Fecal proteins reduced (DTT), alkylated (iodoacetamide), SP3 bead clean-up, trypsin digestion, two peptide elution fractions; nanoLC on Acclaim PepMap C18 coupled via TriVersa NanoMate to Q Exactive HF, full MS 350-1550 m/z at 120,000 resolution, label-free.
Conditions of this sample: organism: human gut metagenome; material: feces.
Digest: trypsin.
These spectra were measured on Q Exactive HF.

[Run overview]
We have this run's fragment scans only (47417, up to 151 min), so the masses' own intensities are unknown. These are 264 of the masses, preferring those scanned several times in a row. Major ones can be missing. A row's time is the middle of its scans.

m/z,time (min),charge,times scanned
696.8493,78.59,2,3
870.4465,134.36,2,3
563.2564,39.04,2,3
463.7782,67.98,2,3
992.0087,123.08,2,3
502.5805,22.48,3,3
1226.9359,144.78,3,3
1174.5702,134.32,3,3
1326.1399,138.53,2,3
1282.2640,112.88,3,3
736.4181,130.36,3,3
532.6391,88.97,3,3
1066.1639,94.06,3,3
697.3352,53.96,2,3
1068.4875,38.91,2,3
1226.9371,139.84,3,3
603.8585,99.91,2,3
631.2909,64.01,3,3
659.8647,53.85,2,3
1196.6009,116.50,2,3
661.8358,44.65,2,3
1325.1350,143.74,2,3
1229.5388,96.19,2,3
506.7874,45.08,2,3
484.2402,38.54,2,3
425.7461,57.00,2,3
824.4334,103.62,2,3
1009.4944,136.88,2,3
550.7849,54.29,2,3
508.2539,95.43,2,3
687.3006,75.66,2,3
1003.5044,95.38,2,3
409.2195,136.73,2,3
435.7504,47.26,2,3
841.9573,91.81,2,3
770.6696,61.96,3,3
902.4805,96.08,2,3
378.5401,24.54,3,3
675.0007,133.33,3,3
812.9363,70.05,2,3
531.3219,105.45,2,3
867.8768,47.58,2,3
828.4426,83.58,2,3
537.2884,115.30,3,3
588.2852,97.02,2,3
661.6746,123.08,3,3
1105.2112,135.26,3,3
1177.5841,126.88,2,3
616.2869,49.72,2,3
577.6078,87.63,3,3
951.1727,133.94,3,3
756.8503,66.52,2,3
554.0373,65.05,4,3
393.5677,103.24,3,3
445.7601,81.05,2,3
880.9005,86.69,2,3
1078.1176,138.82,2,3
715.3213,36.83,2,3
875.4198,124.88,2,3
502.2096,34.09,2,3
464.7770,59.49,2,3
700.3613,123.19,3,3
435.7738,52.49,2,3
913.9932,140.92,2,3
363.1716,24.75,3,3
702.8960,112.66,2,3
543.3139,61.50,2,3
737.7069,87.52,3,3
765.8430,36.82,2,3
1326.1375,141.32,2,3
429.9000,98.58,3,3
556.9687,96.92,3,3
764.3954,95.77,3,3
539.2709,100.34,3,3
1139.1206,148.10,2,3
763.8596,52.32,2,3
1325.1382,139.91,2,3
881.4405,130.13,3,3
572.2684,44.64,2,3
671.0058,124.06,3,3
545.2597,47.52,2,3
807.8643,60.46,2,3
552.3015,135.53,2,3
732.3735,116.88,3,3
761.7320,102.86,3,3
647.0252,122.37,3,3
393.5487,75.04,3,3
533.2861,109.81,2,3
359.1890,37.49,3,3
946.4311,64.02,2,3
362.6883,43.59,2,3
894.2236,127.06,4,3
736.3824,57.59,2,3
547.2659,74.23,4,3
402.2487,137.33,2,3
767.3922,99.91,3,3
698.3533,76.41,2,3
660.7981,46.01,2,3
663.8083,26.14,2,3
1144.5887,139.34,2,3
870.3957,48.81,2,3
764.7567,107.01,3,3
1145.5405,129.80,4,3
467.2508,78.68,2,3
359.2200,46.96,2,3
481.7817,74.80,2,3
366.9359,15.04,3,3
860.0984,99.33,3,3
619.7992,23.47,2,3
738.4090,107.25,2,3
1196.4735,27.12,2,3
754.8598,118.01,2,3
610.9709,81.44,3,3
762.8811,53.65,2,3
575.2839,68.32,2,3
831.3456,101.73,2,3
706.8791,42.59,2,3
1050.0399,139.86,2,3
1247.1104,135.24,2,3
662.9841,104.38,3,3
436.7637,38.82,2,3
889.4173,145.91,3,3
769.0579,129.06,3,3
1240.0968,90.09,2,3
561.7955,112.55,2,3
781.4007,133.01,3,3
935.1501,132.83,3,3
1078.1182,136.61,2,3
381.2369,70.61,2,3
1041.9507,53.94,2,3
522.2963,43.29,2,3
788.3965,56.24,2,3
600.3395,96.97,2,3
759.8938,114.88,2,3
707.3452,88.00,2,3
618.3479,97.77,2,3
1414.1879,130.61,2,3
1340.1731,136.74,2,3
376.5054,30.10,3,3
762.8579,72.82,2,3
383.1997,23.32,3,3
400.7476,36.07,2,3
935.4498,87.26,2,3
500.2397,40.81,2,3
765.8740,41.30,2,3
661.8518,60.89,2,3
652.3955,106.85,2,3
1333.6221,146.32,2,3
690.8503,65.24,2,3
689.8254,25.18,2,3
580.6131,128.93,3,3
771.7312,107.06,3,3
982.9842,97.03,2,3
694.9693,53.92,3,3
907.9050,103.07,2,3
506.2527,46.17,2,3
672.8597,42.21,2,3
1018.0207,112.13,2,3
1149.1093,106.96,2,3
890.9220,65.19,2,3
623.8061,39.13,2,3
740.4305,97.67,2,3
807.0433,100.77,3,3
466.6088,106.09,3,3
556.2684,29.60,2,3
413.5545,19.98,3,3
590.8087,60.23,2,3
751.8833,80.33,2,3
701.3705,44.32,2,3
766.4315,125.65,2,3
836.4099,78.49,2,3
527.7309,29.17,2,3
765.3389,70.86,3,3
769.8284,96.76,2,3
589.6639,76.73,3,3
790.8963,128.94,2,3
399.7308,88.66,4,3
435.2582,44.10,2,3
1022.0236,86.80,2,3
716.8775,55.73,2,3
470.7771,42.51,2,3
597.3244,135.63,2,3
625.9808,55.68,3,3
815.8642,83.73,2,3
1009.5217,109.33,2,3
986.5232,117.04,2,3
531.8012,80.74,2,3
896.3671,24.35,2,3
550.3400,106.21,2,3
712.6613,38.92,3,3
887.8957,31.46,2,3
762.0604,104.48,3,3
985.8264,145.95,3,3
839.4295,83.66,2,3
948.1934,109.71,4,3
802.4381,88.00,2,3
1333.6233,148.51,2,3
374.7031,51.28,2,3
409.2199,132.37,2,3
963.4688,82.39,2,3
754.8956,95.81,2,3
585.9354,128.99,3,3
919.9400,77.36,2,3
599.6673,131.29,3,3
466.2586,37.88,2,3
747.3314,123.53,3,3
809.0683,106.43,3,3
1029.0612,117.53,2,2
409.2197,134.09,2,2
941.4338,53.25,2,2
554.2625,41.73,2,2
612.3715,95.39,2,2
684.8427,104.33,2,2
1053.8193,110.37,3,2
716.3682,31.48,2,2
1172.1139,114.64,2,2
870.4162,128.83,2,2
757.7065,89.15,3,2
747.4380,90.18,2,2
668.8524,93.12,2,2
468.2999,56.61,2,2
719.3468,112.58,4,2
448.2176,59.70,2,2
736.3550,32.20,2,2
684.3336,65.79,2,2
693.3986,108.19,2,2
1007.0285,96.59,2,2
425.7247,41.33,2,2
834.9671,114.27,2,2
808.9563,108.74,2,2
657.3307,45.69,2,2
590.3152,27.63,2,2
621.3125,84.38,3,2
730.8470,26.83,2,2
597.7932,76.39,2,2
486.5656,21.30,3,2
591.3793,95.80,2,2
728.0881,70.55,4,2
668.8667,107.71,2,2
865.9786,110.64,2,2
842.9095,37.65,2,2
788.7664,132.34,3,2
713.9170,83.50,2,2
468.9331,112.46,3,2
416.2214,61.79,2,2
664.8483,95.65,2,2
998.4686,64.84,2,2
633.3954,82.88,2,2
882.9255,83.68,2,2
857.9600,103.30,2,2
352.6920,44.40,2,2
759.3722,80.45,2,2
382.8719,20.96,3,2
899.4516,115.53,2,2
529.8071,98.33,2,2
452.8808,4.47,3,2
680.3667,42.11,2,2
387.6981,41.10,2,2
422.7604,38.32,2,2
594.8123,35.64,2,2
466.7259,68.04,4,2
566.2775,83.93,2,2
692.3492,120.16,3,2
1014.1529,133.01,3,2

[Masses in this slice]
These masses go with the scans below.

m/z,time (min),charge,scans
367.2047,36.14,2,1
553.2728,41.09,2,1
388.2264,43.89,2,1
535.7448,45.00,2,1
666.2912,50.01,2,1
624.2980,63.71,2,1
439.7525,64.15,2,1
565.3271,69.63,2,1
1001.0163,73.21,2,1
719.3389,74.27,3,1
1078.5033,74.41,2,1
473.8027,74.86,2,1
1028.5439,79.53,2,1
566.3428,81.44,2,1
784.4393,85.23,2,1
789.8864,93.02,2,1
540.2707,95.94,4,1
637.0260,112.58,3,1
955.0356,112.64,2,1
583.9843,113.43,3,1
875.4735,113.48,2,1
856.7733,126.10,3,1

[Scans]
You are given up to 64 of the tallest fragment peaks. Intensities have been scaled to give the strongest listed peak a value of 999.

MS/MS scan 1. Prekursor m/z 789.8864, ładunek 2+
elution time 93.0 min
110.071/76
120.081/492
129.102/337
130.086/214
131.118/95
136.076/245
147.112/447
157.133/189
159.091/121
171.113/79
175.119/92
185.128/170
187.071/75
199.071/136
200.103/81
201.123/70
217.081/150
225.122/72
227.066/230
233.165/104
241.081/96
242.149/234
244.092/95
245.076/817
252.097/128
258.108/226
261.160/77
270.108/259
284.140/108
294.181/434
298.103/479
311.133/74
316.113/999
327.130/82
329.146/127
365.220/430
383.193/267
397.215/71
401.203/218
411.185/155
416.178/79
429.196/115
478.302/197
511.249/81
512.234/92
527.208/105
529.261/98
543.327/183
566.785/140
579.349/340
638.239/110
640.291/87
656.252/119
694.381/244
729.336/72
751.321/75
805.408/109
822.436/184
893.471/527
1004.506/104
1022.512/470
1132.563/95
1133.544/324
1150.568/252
Top hit: EDALQEAQDTLAFK
How sure: very strong
Peak labels:
m/z 147.112: y1
m/z 294.181: y2
m/z 365.220: y3
m/z 478.302: y4
m/z 579.349: y5
m/z 694.381: y6
m/z 822.436: y7
m/z 893.471: y8
m/z 1022.512: y9
m/z 1150.568: y10
m/z 245.076: b2
m/z 316.113: b3
m/z 429.196: b4
m/z 129.102: y1-H2O
m/z 130.086: y1-NH3
m/z 805.408: y7-NH3
m/z 1004.506: y9-H2O
m/z 1132.563: y10-H2O
m/z 1133.544: y10-NH3
m/z 566.785: y10-H2O++
m/z 227.066: b2-H2O
m/z 298.103: b3-H2O
m/z 411.185: b4-H2O
m/z 217.081: a2
m/z 401.203: a4
m/z 157.133: int AL-CO
m/z 185.128: int AL
m/z 187.071: int DA
m/z 200.103: int AQ
m/z 242.149: int LQ
m/z 244.092: int QD
m/z 258.108: int QE
m/z 311.133: int QEA-H2O
m/z 329.146: int QEA
m/z 416.178: int AQDT
m/z 120.081: imm. F

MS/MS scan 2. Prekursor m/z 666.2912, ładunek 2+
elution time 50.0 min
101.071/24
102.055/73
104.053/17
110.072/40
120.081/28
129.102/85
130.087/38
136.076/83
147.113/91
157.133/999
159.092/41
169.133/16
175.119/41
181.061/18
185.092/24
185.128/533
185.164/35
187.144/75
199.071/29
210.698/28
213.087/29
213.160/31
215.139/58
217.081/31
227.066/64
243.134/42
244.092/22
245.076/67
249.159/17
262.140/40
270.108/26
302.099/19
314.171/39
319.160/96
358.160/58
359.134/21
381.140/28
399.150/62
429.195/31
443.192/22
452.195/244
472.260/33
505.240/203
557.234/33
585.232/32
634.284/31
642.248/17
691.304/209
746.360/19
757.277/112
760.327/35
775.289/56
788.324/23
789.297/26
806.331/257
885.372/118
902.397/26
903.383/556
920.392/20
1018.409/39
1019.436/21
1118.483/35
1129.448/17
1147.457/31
Top hit: ALEDPN[+0.9840]GEWGDK
How sure: very strong
Peak labels:
m/z 147.113: y1
m/z 262.140: y2
m/z 319.160: y3
m/z 505.240: y4
m/z 634.284: y5
m/z 691.304: y6
m/z 806.331: y7
m/z 903.383: y8
m/z 452.195: y8++
m/z 1018.409: y9
m/z 1147.457: y10
m/z 185.128: b2
m/z 314.171: b3
m/z 429.195: b4
m/z 129.102: y1-H2O
m/z 130.087: y1-NH3
m/z 788.324: y7-H2O
m/z 789.297: y7-NH3
m/z 885.372: y8-H2O
m/z 443.192: y8-H2O++
m/z 1129.448: y10-H2O
m/z 157.133: a2
m/z 185.092: int DP-CO
m/z 213.087: int DP
m/z 215.139: int LE-CO
m/z 217.081: int ED-CO
m/z 227.066: int ED-H2O
m/z 243.134: int LE
m/z 245.076: int ED
m/z 270.108: int PN[+0.9840]G
m/z 302.099: int N[+0.9840]GE
m/z 358.160: int LED
m/z 359.134: int WGD
m/z 399.150: int PN[+0.9840]GE
m/z 585.232: int PN[+0.9840]GEW
m/z 642.248: int PN[+0.9840]GEWG
m/z 102.055: imm. E
m/z 159.092: imm. W

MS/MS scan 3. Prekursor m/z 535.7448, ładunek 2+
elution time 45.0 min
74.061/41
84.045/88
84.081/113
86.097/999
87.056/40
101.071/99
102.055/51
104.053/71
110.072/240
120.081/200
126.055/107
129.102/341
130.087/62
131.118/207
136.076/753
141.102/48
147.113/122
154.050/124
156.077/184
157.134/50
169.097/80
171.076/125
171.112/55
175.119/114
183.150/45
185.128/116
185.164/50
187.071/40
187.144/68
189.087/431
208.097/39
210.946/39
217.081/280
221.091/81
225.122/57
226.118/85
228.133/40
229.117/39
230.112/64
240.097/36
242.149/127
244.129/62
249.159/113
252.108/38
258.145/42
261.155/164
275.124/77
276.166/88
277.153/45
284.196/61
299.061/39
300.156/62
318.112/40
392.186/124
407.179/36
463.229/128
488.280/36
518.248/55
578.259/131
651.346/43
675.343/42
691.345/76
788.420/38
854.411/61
Top hit: SEYLDAMNK
How sure: strong
Peak labels:
m/z 147.113: y1
m/z 261.155: y2
m/z 463.229: y4
m/z 578.259: y5
m/z 691.345: y6
m/z 854.411: y7
m/z 217.081: b2
m/z 129.102: y1-H2O
m/z 130.087: y1-NH3
m/z 244.129: y2-NH3
m/z 189.087: a2
m/z 187.071: int DA
m/z 229.117: int LD
m/z 249.159: int YL-CO
m/z 277.153: int YL
m/z 300.156: int LDA
m/z 318.112: int DAM
m/z 84.045: imm. E-H2O
m/z 84.081: imm. K-NH3
m/z 86.097: imm. L/I
m/z 87.056: imm. N
m/z 102.055: imm. E
m/z 104.053: imm. M
m/z 136.076: imm. Y

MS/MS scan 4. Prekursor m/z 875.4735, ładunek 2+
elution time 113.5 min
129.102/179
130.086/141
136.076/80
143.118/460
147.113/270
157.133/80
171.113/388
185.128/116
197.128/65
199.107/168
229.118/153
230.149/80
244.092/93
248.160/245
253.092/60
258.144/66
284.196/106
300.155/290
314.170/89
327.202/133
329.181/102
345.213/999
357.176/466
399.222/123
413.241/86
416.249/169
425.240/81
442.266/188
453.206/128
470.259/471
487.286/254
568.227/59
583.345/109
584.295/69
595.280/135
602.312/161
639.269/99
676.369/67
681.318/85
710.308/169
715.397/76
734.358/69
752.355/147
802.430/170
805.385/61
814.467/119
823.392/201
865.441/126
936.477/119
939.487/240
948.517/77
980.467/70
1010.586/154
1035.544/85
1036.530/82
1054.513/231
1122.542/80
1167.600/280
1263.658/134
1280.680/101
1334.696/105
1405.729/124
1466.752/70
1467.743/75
Top hit: GIIDAILDHSIDAAPTK
How sure: very strong
Peak labels:
m/z 147.113: y1
m/z 248.160: y2
m/z 345.213: y3
m/z 416.249: y4
m/z 487.286: y5
m/z 602.312: y6
m/z 715.397: y7
m/z 802.430: y8
m/z 939.487: y9
m/z 1054.513: y10
m/z 1167.600: y11
m/z 1280.680: y12
m/z 676.369: y13++
m/z 1466.752: y14
m/z 171.113: b2
m/z 284.196: b3
m/z 399.222: b4
m/z 470.259: b5
m/z 583.345: b6
m/z 948.517: b9
m/z 1035.544: b10
m/z 1263.658: b12
m/z 1334.696: b13
m/z 1405.729: b14
m/z 129.102: y1-H2O
m/z 130.086: y1-NH3
m/z 230.149: y2-H2O
m/z 327.202: y3-H2O
m/z 143.118: a2
m/z 442.266: a5
m/z 157.133: int AI-CO
m/z 185.128: int AI
m/z 199.107: int PT
m/z 229.118: int ID
m/z 253.092: int DH
m/z 300.155: int IDA
m/z 413.241: int IIDA
m/z 453.206: int LDHS
m/z 1467.743: y14 M+1

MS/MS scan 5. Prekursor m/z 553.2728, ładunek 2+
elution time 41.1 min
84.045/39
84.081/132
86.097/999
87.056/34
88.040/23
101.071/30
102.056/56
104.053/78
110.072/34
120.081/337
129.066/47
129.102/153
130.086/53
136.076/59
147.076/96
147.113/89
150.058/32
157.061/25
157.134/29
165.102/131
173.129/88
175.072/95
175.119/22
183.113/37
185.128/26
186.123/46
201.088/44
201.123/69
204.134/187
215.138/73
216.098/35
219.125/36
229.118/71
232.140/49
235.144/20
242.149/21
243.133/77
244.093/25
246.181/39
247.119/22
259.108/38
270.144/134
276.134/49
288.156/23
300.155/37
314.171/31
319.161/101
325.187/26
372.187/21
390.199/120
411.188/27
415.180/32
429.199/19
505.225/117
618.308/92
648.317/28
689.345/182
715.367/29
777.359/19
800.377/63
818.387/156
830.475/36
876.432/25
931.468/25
Top hit: SSIEALDADGK
How sure: very strong
Peak labels:
m/z 147.113: y1
m/z 204.134: y2
m/z 319.161: y3
m/z 390.199: y4
m/z 505.225: y5
m/z 618.308: y6
m/z 689.345: y7
m/z 818.387: y8
m/z 931.468: y9
m/z 175.072: b2
m/z 288.156: b3
m/z 129.102: y1-H2O
m/z 130.086: y1-NH3
m/z 186.123: y2-H2O
m/z 372.187: y4-H2O
m/z 800.377: y8-H2O
m/z 157.061: b2-H2O
m/z 270.144: b3-H2O
m/z 147.076: a2
m/z 157.134: int AL-CO
m/z 173.129: int SI-CO
m/z 183.113: int SI-H2O
m/z 185.128: int AL
m/z 201.088: int EA
m/z 201.123: int SI
m/z 215.138: int IE-CO
m/z 229.118: int LD
m/z 243.133: int IE
m/z 244.093: int ADG
m/z 300.155: int ALD
m/z 314.171: int IEA
m/z 415.180: int LDAD
m/z 429.199: int EALD
m/z 84.045: imm. E-H2O
m/z 84.081: imm. K-NH3
m/z 86.097: imm. L/I
m/z 88.040: imm. D
m/z 102.056: imm. E

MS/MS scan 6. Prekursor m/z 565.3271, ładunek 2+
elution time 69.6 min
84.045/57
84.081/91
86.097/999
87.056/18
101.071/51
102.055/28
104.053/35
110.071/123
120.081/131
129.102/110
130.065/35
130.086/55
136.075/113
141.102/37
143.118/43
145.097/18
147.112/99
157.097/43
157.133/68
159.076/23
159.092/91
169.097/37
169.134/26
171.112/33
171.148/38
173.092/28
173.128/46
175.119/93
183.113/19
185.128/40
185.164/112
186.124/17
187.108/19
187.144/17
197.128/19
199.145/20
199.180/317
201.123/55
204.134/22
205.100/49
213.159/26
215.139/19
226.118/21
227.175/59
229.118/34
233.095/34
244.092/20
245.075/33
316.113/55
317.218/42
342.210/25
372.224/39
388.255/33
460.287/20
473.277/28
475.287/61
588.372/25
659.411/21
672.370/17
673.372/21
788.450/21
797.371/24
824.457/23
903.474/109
Top hit: LIDEAISAGLK
How sure: very strong
Peak labels:
m/z 147.112: y1
m/z 317.218: y3
m/z 388.255: y4
m/z 475.287: y5
m/z 588.372: y6
m/z 659.411: y7
m/z 788.450: y8
m/z 903.474: y9
m/z 227.175: b2
m/z 129.102: y1-H2O
m/z 130.086: y1-NH3
m/z 199.180: a2
m/z 143.118: int GL-CO
m/z 157.133: int AI-CO
m/z 159.076: int SA
m/z 171.112: int GL
m/z 173.128: int IS-CO
m/z 183.113: int IS-H2O
m/z 185.128: int AI
m/z 201.123: int IS
m/z 229.118: int ID
m/z 245.075: int DE
m/z 316.113: int DEA
m/z 84.045: imm. E-H2O
m/z 84.081: imm. K-NH3
m/z 86.097: imm. L/I
m/z 102.055: imm. E

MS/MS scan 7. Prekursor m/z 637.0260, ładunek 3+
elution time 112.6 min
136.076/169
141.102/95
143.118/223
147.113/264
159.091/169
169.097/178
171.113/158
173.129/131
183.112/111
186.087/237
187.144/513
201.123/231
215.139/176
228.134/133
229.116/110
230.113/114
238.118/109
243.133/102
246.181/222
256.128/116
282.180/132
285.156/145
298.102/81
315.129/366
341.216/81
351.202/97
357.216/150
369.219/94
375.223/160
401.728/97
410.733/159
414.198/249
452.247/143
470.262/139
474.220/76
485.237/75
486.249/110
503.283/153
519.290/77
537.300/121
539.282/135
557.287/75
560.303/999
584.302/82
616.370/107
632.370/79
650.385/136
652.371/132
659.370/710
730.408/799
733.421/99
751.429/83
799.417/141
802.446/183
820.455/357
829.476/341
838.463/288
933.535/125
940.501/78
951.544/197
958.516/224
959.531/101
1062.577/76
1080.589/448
Top hit: APLPGTITSIEVAVGQEVK
How sure: very strong
Peak labels:
m/z 147.113: y1
m/z 246.181: y2
m/z 375.223: y3
m/z 503.283: y4
m/z 560.303: y5
m/z 659.370: y6
m/z 730.408: y7
m/z 829.476: y8
m/z 958.516: y9
m/z 169.097: b2
m/z 282.180: b3
m/z 537.300: b6
m/z 650.385: b7
m/z 751.429: b8
m/z 838.463: b9
m/z 951.544: b10
m/z 1080.589: b11
m/z 357.216: y3-H2O
m/z 486.249: y4-NH3
m/z 940.501: y9-H2O
m/z 519.290: b6-H2O
m/z 632.370: b7-H2O
m/z 733.421: b8-H2O
m/z 820.455: b9-H2O
m/z 933.535: b10-H2O
m/z 1062.577: b11-H2O
m/z 141.102: a2
m/z 143.118: int VA-CO
m/z 171.113: int VA
m/z 173.129: int SI-CO
m/z 183.112: int SI-H2O
m/z 186.087: int GQ
m/z 187.144: int TI-CO
m/z 201.123: int SI
m/z 215.139: int TI
m/z 228.134: int AVG
m/z 229.116: int EV
m/z 238.118: int PGT-H2O
m/z 243.133: int IE
m/z 256.128: int PGT
m/z 285.156: int VGQ
m/z 315.129: int GQE
m/z 414.198: int VGQE
m/z 470.262: int PGTIT
m/z 557.287: int PGTITS

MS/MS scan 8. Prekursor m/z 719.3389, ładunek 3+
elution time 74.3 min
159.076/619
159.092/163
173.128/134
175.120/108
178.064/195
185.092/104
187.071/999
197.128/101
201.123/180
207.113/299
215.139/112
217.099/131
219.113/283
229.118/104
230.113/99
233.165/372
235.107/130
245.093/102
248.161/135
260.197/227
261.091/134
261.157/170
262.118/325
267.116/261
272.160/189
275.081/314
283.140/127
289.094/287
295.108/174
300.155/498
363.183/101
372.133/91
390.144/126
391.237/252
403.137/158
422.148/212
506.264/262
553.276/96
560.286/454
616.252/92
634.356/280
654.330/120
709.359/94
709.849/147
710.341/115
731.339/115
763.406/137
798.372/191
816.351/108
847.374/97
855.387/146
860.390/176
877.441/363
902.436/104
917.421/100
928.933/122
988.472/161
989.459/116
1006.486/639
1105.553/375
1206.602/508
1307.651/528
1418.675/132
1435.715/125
Top hit: GEIFNC[+57.0215]QTTVENEKDMLK
How sure: very strong
Peak labels:
m/z 260.197: y2
m/z 391.237: y3
m/z 506.264: y4
m/z 634.356: y5
m/z 763.406: y6
m/z 877.441: y7
m/z 1006.486: y8
m/z 1105.553: y9
m/z 553.276: y9++
m/z 1206.602: y10
m/z 1307.651: y11
m/z 654.330: y11++
m/z 1435.715: y12
m/z 798.372: y13++
m/z 855.387: y14++
m/z 928.933: y15++
m/z 187.071: b2
m/z 300.155: b3
m/z 988.472: y8-H2O
m/z 989.459: y8-NH3
m/z 1418.675: y12-NH3
m/z 709.359: y12-H2O++
m/z 709.849: y12-NH3++
m/z 159.076: a2
m/z 272.160: a3
m/z 173.128: int TV-CO
m/z 201.123: int TV
m/z 229.118: int VE
m/z 230.113: int QT
m/z 233.165: int IF-CO
m/z 261.157: int IF
m/z 262.118: int FN
m/z 275.081: int NC[+57.0215]
m/z 289.094: int C[+57.0215]Q
m/z 372.133: int C[+57.0215]QT-H2O
m/z 390.144: int C[+57.0215]QT
m/z 403.137: int NC[+57.0215]Q
m/z 422.148: int FNC[+57.0215]

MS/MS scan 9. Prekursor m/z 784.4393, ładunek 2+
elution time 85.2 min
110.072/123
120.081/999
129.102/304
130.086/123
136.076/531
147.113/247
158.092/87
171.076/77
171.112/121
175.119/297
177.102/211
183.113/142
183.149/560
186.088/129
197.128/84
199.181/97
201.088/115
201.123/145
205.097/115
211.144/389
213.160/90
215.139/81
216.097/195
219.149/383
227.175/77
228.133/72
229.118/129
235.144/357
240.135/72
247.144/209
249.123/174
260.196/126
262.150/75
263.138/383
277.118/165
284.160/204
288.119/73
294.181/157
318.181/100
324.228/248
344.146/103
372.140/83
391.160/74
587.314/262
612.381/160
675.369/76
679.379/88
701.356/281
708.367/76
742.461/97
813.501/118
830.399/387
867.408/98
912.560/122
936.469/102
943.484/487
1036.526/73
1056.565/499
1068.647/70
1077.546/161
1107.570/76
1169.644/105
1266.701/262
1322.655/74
Top hit: ISTPILLENPEVSR
How sure: very strong
Peak labels:
m/z 175.119: y1
m/z 262.150: y2
m/z 587.314: y5
m/z 701.356: y6
m/z 830.399: y7
m/z 943.484: y8
m/z 1056.565: y9
m/z 1169.644: y10
m/z 1266.701: y11
m/z 201.123: b2
m/z 158.092: y1-NH3
m/z 675.369: y12-H2O++
m/z 183.113: b2-H2O
m/z 284.160: b3-H2O
m/z 324.228: int PIL

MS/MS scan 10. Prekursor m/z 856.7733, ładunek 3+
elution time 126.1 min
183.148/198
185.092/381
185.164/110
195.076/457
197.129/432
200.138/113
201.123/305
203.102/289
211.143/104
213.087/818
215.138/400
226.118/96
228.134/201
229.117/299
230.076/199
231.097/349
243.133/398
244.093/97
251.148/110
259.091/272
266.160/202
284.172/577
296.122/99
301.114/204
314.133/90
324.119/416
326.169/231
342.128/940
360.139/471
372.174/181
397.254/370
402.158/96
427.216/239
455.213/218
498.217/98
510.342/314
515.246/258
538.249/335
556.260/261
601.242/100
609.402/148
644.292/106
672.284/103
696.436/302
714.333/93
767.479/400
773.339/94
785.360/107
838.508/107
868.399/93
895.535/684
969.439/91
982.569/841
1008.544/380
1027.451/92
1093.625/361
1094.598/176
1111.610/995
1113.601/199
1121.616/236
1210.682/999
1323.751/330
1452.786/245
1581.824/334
Top hit: ETELTADNIEEIVESGAASVLLHK
How sure: very strong
Peak labels:
m/z 284.172: y2
m/z 397.254: y3
m/z 510.342: y4
m/z 609.402: y5
m/z 696.436: y6
m/z 767.479: y7
m/z 838.508: y8
m/z 895.535: y9
m/z 982.569: y10
m/z 1111.610: y11
m/z 1210.682: y12
m/z 1323.751: y13
m/z 1452.786: y14
m/z 1581.824: y15
m/z 231.097: b2
m/z 360.139: b3
m/z 266.160: y2-H2O
m/z 1094.598: y11-NH3
m/z 213.087: b2-H2O
m/z 342.128: b3-H2O
m/z 455.213: b4-H2O
m/z 556.260: b5-H2O
m/z 969.439: b9-H2O
m/z 203.102: a2
m/z 197.129: int LT-H2O
m/z 200.138: int NI-CO
m/z 201.123: int VE-CO
m/z 215.138: int LT
m/z 228.134: int NI
m/z 229.117: int VE
m/z 230.076: int DN
m/z 243.133: int EL
m/z 251.148: int LH
m/z 259.091: int EE
m/z 301.114: int ADN
m/z 372.174: int IEE
m/z 402.158: int TADN

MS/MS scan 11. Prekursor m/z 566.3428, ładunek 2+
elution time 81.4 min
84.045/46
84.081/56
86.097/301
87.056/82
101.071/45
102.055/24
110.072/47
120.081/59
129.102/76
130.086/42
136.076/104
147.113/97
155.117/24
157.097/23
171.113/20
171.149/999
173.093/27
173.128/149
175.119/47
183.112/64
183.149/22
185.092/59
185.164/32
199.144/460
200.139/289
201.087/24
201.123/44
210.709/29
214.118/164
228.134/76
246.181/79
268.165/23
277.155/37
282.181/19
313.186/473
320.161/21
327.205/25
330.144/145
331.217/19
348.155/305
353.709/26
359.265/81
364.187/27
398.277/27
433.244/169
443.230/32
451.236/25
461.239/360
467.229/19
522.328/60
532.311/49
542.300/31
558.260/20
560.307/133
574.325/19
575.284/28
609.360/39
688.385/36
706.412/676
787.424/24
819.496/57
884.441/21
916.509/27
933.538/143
Top hit: VVNIPSYLVK
How sure: very strong
Peak labels:
m/z 147.113: y1
m/z 246.181: y2
m/z 359.265: y3
m/z 522.328: y4
m/z 609.360: y5
m/z 706.412: y6
m/z 353.709: y6++
m/z 819.496: y7
m/z 933.538: y8
m/z 199.144: b2
m/z 313.186: b3
m/z 129.102: y1-H2O
m/z 130.086: y1-NH3
m/z 916.509: y8-NH3
m/z 171.149: a2
m/z 157.097: int PS-CO
m/z 185.092: int PS
m/z 200.139: int NI-CO
m/z 214.118: int VN
m/z 228.134: int NI
m/z 277.155: int YL
m/z 327.205: int VNI
m/z 330.144: int PSY-H2O
m/z 348.155: int PSY
m/z 364.187: int SYL
m/z 461.239: int IPSY
m/z 560.307: int PSYLV
m/z 84.081: imm. K-NH3
m/z 86.097: imm. L/I
m/z 87.056: imm. N
m/z 136.076: imm. Y

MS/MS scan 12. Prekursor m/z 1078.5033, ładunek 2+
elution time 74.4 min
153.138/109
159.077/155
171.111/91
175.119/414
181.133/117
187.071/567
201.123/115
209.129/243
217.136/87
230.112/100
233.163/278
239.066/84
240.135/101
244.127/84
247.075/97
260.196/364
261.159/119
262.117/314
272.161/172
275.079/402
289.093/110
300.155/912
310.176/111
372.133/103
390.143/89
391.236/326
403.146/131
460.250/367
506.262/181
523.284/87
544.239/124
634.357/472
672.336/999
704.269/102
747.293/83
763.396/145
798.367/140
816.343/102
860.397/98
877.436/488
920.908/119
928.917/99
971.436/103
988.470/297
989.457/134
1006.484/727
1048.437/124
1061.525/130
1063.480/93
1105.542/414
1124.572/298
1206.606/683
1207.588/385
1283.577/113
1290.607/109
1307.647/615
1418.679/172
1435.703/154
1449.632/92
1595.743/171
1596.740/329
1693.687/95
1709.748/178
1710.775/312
The same neutral mass as scan 8, in a different charge state and at about the same time. The peaks in common include that scan's y7, y8, y9, y10, y11, y12, y13++ and y15++.
Top hit: GEIFNC[+57.0215]QTTVENEKDMLK
How sure: very strong
Peak labels:
m/z 260.196: y2
m/z 391.236: y3
m/z 506.262: y4
m/z 634.357: y5
m/z 763.396: y6
m/z 877.436: y7
m/z 1006.484: y8
m/z 1105.542: y9
m/z 1206.606: y10
m/z 1307.647: y11
m/z 1435.703: y12
m/z 1595.743: y13
m/z 798.367: y13++
m/z 928.917: y15++
m/z 187.071: b2
m/z 300.155: b3
m/z 988.470: y8-H2O
m/z 989.457: y8-NH3
m/z 1290.607: y11-NH3
m/z 1418.679: y12-NH3
m/z 544.239: b5-NH3
m/z 704.269: b6-NH3
m/z 159.077: a2
m/z 272.161: a3
m/z 201.123: int TV
m/z 230.112: int QT
m/z 233.163: int IF-CO
m/z 244.127: int KD
m/z 247.075: int DM
m/z 261.159: int IF
m/z 262.117: int FN
m/z 275.079: int NC[+57.0215]
m/z 289.093: int C[+57.0215]Q
m/z 372.133: int C[+57.0215]QT-H2O
m/z 390.143: int C[+57.0215]QT
m/z 1596.740: y13 M+1

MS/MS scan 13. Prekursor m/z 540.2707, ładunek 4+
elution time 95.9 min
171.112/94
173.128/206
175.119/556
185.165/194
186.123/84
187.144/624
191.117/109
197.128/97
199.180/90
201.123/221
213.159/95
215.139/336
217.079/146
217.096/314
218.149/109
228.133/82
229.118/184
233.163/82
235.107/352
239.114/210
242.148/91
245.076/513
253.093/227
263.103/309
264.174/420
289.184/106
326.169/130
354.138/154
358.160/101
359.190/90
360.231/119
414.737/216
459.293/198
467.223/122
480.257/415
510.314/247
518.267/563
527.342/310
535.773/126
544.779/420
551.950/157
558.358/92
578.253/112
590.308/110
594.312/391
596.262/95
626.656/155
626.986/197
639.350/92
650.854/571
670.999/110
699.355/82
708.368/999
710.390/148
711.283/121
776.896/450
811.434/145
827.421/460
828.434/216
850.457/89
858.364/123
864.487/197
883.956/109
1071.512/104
Top hit: FDELTHDLVEMTAEPVRR
How sure: very strong
Peak labels:
m/z 175.119: y1
m/z 527.342: y4
m/z 264.174: y4++
m/z 414.737: y7++
m/z 480.257: y8++
m/z 544.779: y9++
m/z 594.312: y10++
m/z 650.854: y11++
m/z 708.368: y12++
m/z 776.896: y13++
m/z 518.267: y13+++
m/z 827.421: y14++
m/z 551.950: y14+++
m/z 883.956: y15++
m/z 670.999: y17+++
m/z 263.103: b2
m/z 858.364: b7
m/z 510.314: y4-NH3
m/z 639.350: y5-NH3
m/z 710.390: y6-NH3
m/z 811.434: y7-NH3
m/z 235.107: a2
m/z 185.165: int LV-CO
m/z 187.144: int LT-CO
m/z 197.128: int PV
m/z 201.123: int DL-CO
m/z 213.159: int LV
m/z 215.139: int LT
m/z 229.118: int DL
m/z 239.114: int TH
m/z 245.076: int DE
m/z 253.093: int HD
m/z 326.169: int EPV
m/z 354.138: int THD
m/z 358.160: int DEL
m/z 467.223: int LTHD

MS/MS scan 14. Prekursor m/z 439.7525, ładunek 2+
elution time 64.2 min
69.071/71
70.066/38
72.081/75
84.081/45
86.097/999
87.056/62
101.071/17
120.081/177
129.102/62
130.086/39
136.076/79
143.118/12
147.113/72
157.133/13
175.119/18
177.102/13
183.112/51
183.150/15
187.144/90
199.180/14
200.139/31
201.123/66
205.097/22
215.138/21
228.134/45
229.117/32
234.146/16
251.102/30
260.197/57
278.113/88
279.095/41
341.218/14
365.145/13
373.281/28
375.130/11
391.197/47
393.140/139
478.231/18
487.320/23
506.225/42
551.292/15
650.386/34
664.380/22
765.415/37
Top hit: IDYNLLK
How sure: strong
Peak labels:
m/z 147.113: y1
m/z 260.197: y2
m/z 373.281: y3
m/z 487.320: y4
m/z 650.386: y5
m/z 765.415: y6
m/z 229.117: b2
m/z 506.225: b4
m/z 129.102: y1-H2O
m/z 130.086: y1-NH3
m/z 201.123: a2
m/z 478.231: a4
m/z 200.139: int NL-CO
m/z 228.134: int NL
m/z 251.102: int DY-CO
m/z 278.113: int YN
m/z 279.095: int DY
m/z 341.218: int NLL
m/z 391.197: int YNL
m/z 393.140: int DYN
m/z 84.081: imm. K-NH3
m/z 86.097: imm. L/I
m/z 87.056: imm. N
m/z 136.076: imm. Y

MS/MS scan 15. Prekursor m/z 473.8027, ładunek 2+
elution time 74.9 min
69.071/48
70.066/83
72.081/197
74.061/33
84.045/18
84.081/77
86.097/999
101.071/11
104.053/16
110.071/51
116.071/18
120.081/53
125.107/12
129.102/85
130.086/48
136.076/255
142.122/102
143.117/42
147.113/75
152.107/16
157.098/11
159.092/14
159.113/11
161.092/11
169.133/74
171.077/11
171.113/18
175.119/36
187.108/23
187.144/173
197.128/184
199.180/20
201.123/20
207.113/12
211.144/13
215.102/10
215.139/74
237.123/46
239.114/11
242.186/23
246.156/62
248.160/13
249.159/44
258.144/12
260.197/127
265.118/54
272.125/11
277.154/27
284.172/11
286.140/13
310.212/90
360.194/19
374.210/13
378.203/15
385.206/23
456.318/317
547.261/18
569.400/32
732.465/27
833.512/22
Top hit: LTIYPVIK
How sure: moderate
Peak labels:
m/z 147.113: y1
m/z 260.197: y2
m/z 456.318: y4
m/z 732.465: y6
m/z 833.512: y7
m/z 215.139: b2
m/z 129.102: y1-H2O
m/z 130.086: y1-NH3
m/z 242.186: y2-H2O
m/z 197.128: b2-H2O
m/z 310.212: b3-H2O
m/z 187.144: a2
m/z 249.159: int IY-CO
m/z 277.154: int IY
m/z 360.194: int YPV
m/z 374.210: int IYP
m/z 378.203: int TIY
m/z 70.066: imm. P
m/z 72.081: imm. V
m/z 74.061: imm. T
m/z 84.081: imm. K-NH3
m/z 86.097: imm. L/I
m/z 136.076: imm. Y

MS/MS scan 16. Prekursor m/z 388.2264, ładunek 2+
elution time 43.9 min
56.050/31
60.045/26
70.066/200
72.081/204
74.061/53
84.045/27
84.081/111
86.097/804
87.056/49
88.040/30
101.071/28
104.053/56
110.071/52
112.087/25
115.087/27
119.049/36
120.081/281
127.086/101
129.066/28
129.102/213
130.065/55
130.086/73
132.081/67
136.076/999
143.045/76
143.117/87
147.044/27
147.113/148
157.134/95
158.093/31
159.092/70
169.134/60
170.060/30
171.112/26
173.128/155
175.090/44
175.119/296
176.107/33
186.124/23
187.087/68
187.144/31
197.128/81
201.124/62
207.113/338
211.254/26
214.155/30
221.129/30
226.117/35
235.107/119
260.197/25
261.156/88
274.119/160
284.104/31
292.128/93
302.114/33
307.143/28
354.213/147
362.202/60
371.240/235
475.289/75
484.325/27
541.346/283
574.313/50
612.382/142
Top hit: YAGIPVR
How sure: very strong
Peak labels:
m/z 175.119: y1
m/z 371.240: y3
m/z 484.325: y4
m/z 541.346: y5
m/z 612.382: y6
m/z 235.107: b2
m/z 292.128: b3
m/z 158.093: y1-NH3
m/z 354.213: y3-NH3
m/z 274.119: b3-H2O
m/z 207.113: a2
m/z 101.071: int AG-CO
m/z 129.066: int AG
m/z 143.117: int GI-CO
m/z 169.134: int PV-CO
m/z 171.112: int GI
m/z 197.128: int PV
m/z 70.066: imm. P
m/z 72.081: imm. V
m/z 86.097: imm. L/I
m/z 112.087: imm. R-NH3
m/z 136.076: imm. Y

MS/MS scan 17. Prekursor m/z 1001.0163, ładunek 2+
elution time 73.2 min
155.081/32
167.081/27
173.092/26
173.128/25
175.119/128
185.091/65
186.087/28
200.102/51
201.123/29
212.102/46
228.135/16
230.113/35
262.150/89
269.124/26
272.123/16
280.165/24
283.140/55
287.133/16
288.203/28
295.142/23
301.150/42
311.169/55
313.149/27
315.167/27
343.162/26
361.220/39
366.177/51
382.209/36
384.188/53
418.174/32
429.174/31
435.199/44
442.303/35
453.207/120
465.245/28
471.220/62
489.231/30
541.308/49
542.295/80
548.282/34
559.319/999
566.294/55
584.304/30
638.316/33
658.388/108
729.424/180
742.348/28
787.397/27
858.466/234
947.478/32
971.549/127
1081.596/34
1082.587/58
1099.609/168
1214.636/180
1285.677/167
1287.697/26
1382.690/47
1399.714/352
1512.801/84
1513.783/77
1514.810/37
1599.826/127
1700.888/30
Top hit: AGATTSINADQIEAVPTVSR
How sure: very strong
Peak labels:
m/z 175.119: y1
m/z 262.150: y2
m/z 361.220: y3
m/z 559.319: y5
m/z 658.388: y6
m/z 729.424: y7
m/z 858.466: y8
m/z 971.549: y9
m/z 1099.609: y10
m/z 1214.636: y11
m/z 1285.677: y12
m/z 1399.714: y13
m/z 1512.801: y14
m/z 1599.826: y15
m/z 1700.888: y16
m/z 200.102: b3
m/z 301.150: b4
m/z 489.231: b6
m/z 787.397: b9
m/z 541.308: y5-H2O
m/z 542.295: y5-NH3
m/z 1081.596: y10-H2O
m/z 1082.587: y10-NH3
m/z 1382.690: y13-NH3
m/z 283.140: b4-H2O
m/z 384.188: b5-H2O
m/z 471.220: b6-H2O
m/z 584.304: b7-H2O
m/z 155.081: int AT-H2O
m/z 173.092: int AT
m/z 173.128: int SI-CO
m/z 186.087: int NA
m/z 201.123: int SI
m/z 212.102: int GAT-H2O
m/z 228.135: int IN
m/z 230.113: int GAT
m/z 315.167: int SIN
m/z 429.174: int NADQ

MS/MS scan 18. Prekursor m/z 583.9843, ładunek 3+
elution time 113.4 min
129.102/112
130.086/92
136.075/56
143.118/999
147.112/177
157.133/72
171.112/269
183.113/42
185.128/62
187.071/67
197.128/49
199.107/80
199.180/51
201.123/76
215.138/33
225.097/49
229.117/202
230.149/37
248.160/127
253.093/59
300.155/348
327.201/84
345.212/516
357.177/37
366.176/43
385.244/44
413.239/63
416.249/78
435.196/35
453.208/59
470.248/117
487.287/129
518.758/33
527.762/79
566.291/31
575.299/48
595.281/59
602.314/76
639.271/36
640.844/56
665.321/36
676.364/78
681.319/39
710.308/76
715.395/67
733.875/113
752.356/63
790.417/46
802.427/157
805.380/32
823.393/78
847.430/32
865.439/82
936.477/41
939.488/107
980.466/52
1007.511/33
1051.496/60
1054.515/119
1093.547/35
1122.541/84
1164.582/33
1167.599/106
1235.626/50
The same neutral mass as scan 4, in a different charge state and at about the same time. Recurring here: scan 4's y5, y6, y7, y8, y9, y10, y11 and y13++.
Top hit: GIIDAILDHSIDAAPTK
How sure: very strong
Peak labels:
m/z 147.112: y1
m/z 248.160: y2
m/z 345.212: y3
m/z 416.249: y4
m/z 487.287: y5
m/z 602.314: y6
m/z 715.395: y7
m/z 802.427: y8
m/z 939.488: y9
m/z 470.248: y9++
m/z 1054.515: y10
m/z 527.762: y10++
m/z 1167.599: y11
m/z 640.844: y12++
m/z 676.364: y13++
m/z 733.875: y14++
m/z 790.417: y15++
m/z 171.112: b2
m/z 129.102: y1-H2O
m/z 130.086: y1-NH3
m/z 230.149: y2-H2O
m/z 327.201: y3-H2O
m/z 518.758: y10-H2O++
m/z 575.299: y11-H2O++
m/z 143.118: a2
m/z 157.133: int AI-CO
m/z 183.113: int SI-H2O
m/z 185.128: int AI
m/z 187.071: int DA
m/z 199.107: int PT
m/z 201.123: int SI
m/z 225.097: int HS
m/z 229.117: int ID
m/z 253.093: int DH
m/z 300.155: int IDA
m/z 366.176: int LDH
m/z 413.239: int IIDA
m/z 453.208: int LDHS

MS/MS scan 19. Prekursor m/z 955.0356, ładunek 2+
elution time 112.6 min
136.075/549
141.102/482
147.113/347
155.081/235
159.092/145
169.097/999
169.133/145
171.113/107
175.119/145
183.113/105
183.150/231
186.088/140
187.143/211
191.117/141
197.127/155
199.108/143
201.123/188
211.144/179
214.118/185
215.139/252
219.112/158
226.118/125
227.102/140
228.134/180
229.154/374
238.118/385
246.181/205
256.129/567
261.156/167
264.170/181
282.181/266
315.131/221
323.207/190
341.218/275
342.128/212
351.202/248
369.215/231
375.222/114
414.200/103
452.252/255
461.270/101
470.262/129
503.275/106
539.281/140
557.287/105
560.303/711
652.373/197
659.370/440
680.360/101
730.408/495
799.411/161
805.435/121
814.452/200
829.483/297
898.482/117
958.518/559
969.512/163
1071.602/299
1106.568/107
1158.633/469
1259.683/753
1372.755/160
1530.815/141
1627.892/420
Same neutral mass as scan 7, at another charge and at about the same time. Recurring here: that scan's y1, y2, y3, y5, y6, y7, y8 and y9.
Top hit: APLPGTITSIEVAVGQEVK
How sure: very strong
Peak labels:
m/z 147.113: y1
m/z 246.181: y2
m/z 375.222: y3
m/z 560.303: y5
m/z 659.370: y6
m/z 730.408: y7
m/z 829.483: y8
m/z 958.518: y9
m/z 1071.602: y10
m/z 1158.633: y11
m/z 1259.683: y12
m/z 1372.755: y13
m/z 1627.892: y16
m/z 814.452: y16++
m/z 169.097: b2
m/z 282.181: b3
m/z 229.154: y2-NH3
m/z 805.435: y16-H2O++
m/z 264.170: b3-H2O
m/z 141.102: a2
m/z 155.081: int PG
m/z 171.113: int VA
m/z 183.113: int SI-H2O
m/z 183.150: int PL-CO
m/z 186.088: int GQ
m/z 187.143: int TI-CO
m/z 197.127: int TI-H2O
m/z 201.123: int SI
m/z 211.144: int PL
m/z 215.139: int TI
m/z 228.134: int AVG
m/z 238.118: int PGT-H2O
m/z 256.129: int PGT
m/z 315.131: int GQE
m/z 369.215: int LPGT
m/z 414.200: int VGQE
m/z 470.262: int PGTIT

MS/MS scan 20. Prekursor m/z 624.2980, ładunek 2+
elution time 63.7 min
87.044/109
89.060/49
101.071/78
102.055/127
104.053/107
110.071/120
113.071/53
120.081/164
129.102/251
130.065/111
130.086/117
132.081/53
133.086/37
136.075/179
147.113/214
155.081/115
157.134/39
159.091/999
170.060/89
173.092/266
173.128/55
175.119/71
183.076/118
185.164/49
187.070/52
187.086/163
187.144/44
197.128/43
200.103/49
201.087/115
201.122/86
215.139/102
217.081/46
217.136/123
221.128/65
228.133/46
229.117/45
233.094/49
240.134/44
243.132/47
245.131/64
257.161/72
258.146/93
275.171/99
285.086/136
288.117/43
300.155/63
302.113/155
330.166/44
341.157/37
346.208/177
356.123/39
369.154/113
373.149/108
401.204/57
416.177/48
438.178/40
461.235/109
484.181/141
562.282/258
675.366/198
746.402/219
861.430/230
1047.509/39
Top hit: EAWDALTDAQK
How sure: very strong
Peak labels:
m/z 147.113: y1
m/z 275.171: y2
m/z 346.208: y3
m/z 461.235: y4
m/z 562.282: y5
m/z 675.366: y6
m/z 746.402: y7
m/z 861.430: y8
m/z 1047.509: y9
m/z 201.087: b2
m/z 129.102: y1-H2O
m/z 130.086: y1-NH3
m/z 257.161: y2-H2O
m/z 258.146: y2-NH3
m/z 183.076: b2-H2O
m/z 369.154: b3-H2O
m/z 484.181: b4-H2O
m/z 102.055: a1
m/z 173.092: a2
m/z 187.070: int DA
m/z 187.144: int LT-CO
m/z 197.128: int LT-H2O
m/z 200.103: int AQ
m/z 215.139: int LT
m/z 217.081: int TD
m/z 288.117: int TDA
m/z 300.155: int DAL
m/z 302.113: int WD
m/z 330.166: int LTD
m/z 373.149: int AWD
m/z 401.204: int DALT
m/z 416.177: int TDAQ
m/z 101.071: imm. Q
m/z 159.091: imm. W

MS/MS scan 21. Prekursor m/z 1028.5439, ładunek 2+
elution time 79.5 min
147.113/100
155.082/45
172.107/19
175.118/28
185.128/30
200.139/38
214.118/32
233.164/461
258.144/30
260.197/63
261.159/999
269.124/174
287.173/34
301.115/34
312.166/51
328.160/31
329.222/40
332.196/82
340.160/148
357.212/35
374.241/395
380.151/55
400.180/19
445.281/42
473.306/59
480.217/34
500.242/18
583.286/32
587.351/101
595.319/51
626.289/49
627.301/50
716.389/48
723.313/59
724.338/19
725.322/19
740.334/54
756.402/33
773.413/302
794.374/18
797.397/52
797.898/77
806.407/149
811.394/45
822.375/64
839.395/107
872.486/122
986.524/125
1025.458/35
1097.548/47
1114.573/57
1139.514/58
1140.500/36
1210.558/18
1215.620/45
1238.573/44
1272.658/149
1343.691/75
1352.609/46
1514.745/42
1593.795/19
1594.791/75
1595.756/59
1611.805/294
Top hit: LFIAPGNAGTQNVGENVNIK
How sure: very strong
Peak labels:
m/z 147.113: y1
m/z 260.197: y2
m/z 473.306: y4
m/z 587.351: y5
m/z 716.389: y6
m/z 773.413: y7
m/z 872.486: y8
m/z 986.524: y9
m/z 1114.573: y10
m/z 1215.620: y11
m/z 1272.658: y12
m/z 1343.691: y13
m/z 1514.745: y15
m/z 1611.805: y16
m/z 806.407: y16++
m/z 261.159: b2
m/z 374.241: b3
m/z 445.281: b4
m/z 357.212: y3-NH3
m/z 1097.548: y10-NH3
m/z 1593.795: y16-H2O
m/z 1594.791: y16-NH3
m/z 797.397: y16-H2O++
m/z 797.898: y16-NH3++
m/z 233.164: a2
m/z 155.082: int PG
m/z 185.128: int IA
m/z 214.118: int NV
m/z 269.124: int PGN
m/z 301.115: int GEN
m/z 328.160: int NVN
m/z 332.196: int FIA
m/z 340.160: int APGN
m/z 400.180: int NVGE

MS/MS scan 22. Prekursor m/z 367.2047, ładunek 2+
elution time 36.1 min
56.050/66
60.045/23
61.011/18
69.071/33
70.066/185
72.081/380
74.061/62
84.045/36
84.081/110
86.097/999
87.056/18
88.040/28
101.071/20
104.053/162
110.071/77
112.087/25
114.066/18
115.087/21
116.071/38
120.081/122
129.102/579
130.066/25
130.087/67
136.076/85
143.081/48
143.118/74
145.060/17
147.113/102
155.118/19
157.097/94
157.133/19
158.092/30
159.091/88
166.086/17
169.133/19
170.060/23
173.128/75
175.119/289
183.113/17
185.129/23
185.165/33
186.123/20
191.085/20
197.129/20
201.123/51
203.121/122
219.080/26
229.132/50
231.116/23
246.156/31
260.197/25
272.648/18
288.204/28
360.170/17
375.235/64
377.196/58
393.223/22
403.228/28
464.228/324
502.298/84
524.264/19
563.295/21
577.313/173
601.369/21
Top hit: GVLSMAR
How sure: strong
Peak labels:
m/z 175.119: y1
m/z 246.156: y2
m/z 377.196: y3
m/z 464.228: y4
m/z 577.313: y5
m/z 157.097: b2
m/z 158.092: y1-NH3
m/z 229.132: y2-NH3
m/z 360.170: y3-NH3
m/z 129.102: a2
m/z 173.128: int LS-CO
m/z 183.113: int LS-H2O
m/z 191.085: int SM-CO
m/z 201.123: int LS
m/z 219.080: int SM
m/z 60.045: imm. S
m/z 72.081: imm. V
m/z 86.097: imm. L/I
m/z 104.053: imm. M
m/z 112.087: imm. R-NH3

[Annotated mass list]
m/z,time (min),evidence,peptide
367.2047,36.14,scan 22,GVLSMAR
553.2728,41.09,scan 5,SSIEALDADGK
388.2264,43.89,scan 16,YAGIPVR
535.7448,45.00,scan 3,SEYLDAMNK
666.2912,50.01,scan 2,ALEDPN[+0.9840]GEWGDK
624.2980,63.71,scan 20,EAWDALTDAQK
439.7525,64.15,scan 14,IDYNLLK
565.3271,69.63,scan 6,LIDEAISAGLK
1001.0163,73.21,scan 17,AGATTSINADQIEAVPTVSR
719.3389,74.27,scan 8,GEIFNC[+57.0215]QTTVENEKDMLK
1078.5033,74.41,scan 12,GEIFNC[+57.0215]QTTVENEKDMLK
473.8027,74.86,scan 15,LTIYPVIK (uncertain)
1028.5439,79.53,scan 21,LFIAPGNAGTQNVGENVNIK
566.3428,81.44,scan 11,VVNIPSYLVK
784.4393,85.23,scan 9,ISTPILLENPEVSR
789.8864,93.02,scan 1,EDALQEAQDTLAFK
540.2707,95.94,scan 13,FDELTHDLVEMTAEPVRR
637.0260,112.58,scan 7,APLPGTITSIEVAVGQEVK
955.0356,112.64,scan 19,APLPGTITSIEVAVGQEVK
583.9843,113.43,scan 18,GIIDAILDHSIDAAPTK
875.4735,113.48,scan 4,GIIDAILDHSIDAAPTK
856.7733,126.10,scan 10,ETELTADNIEEIVESGAASVLLHK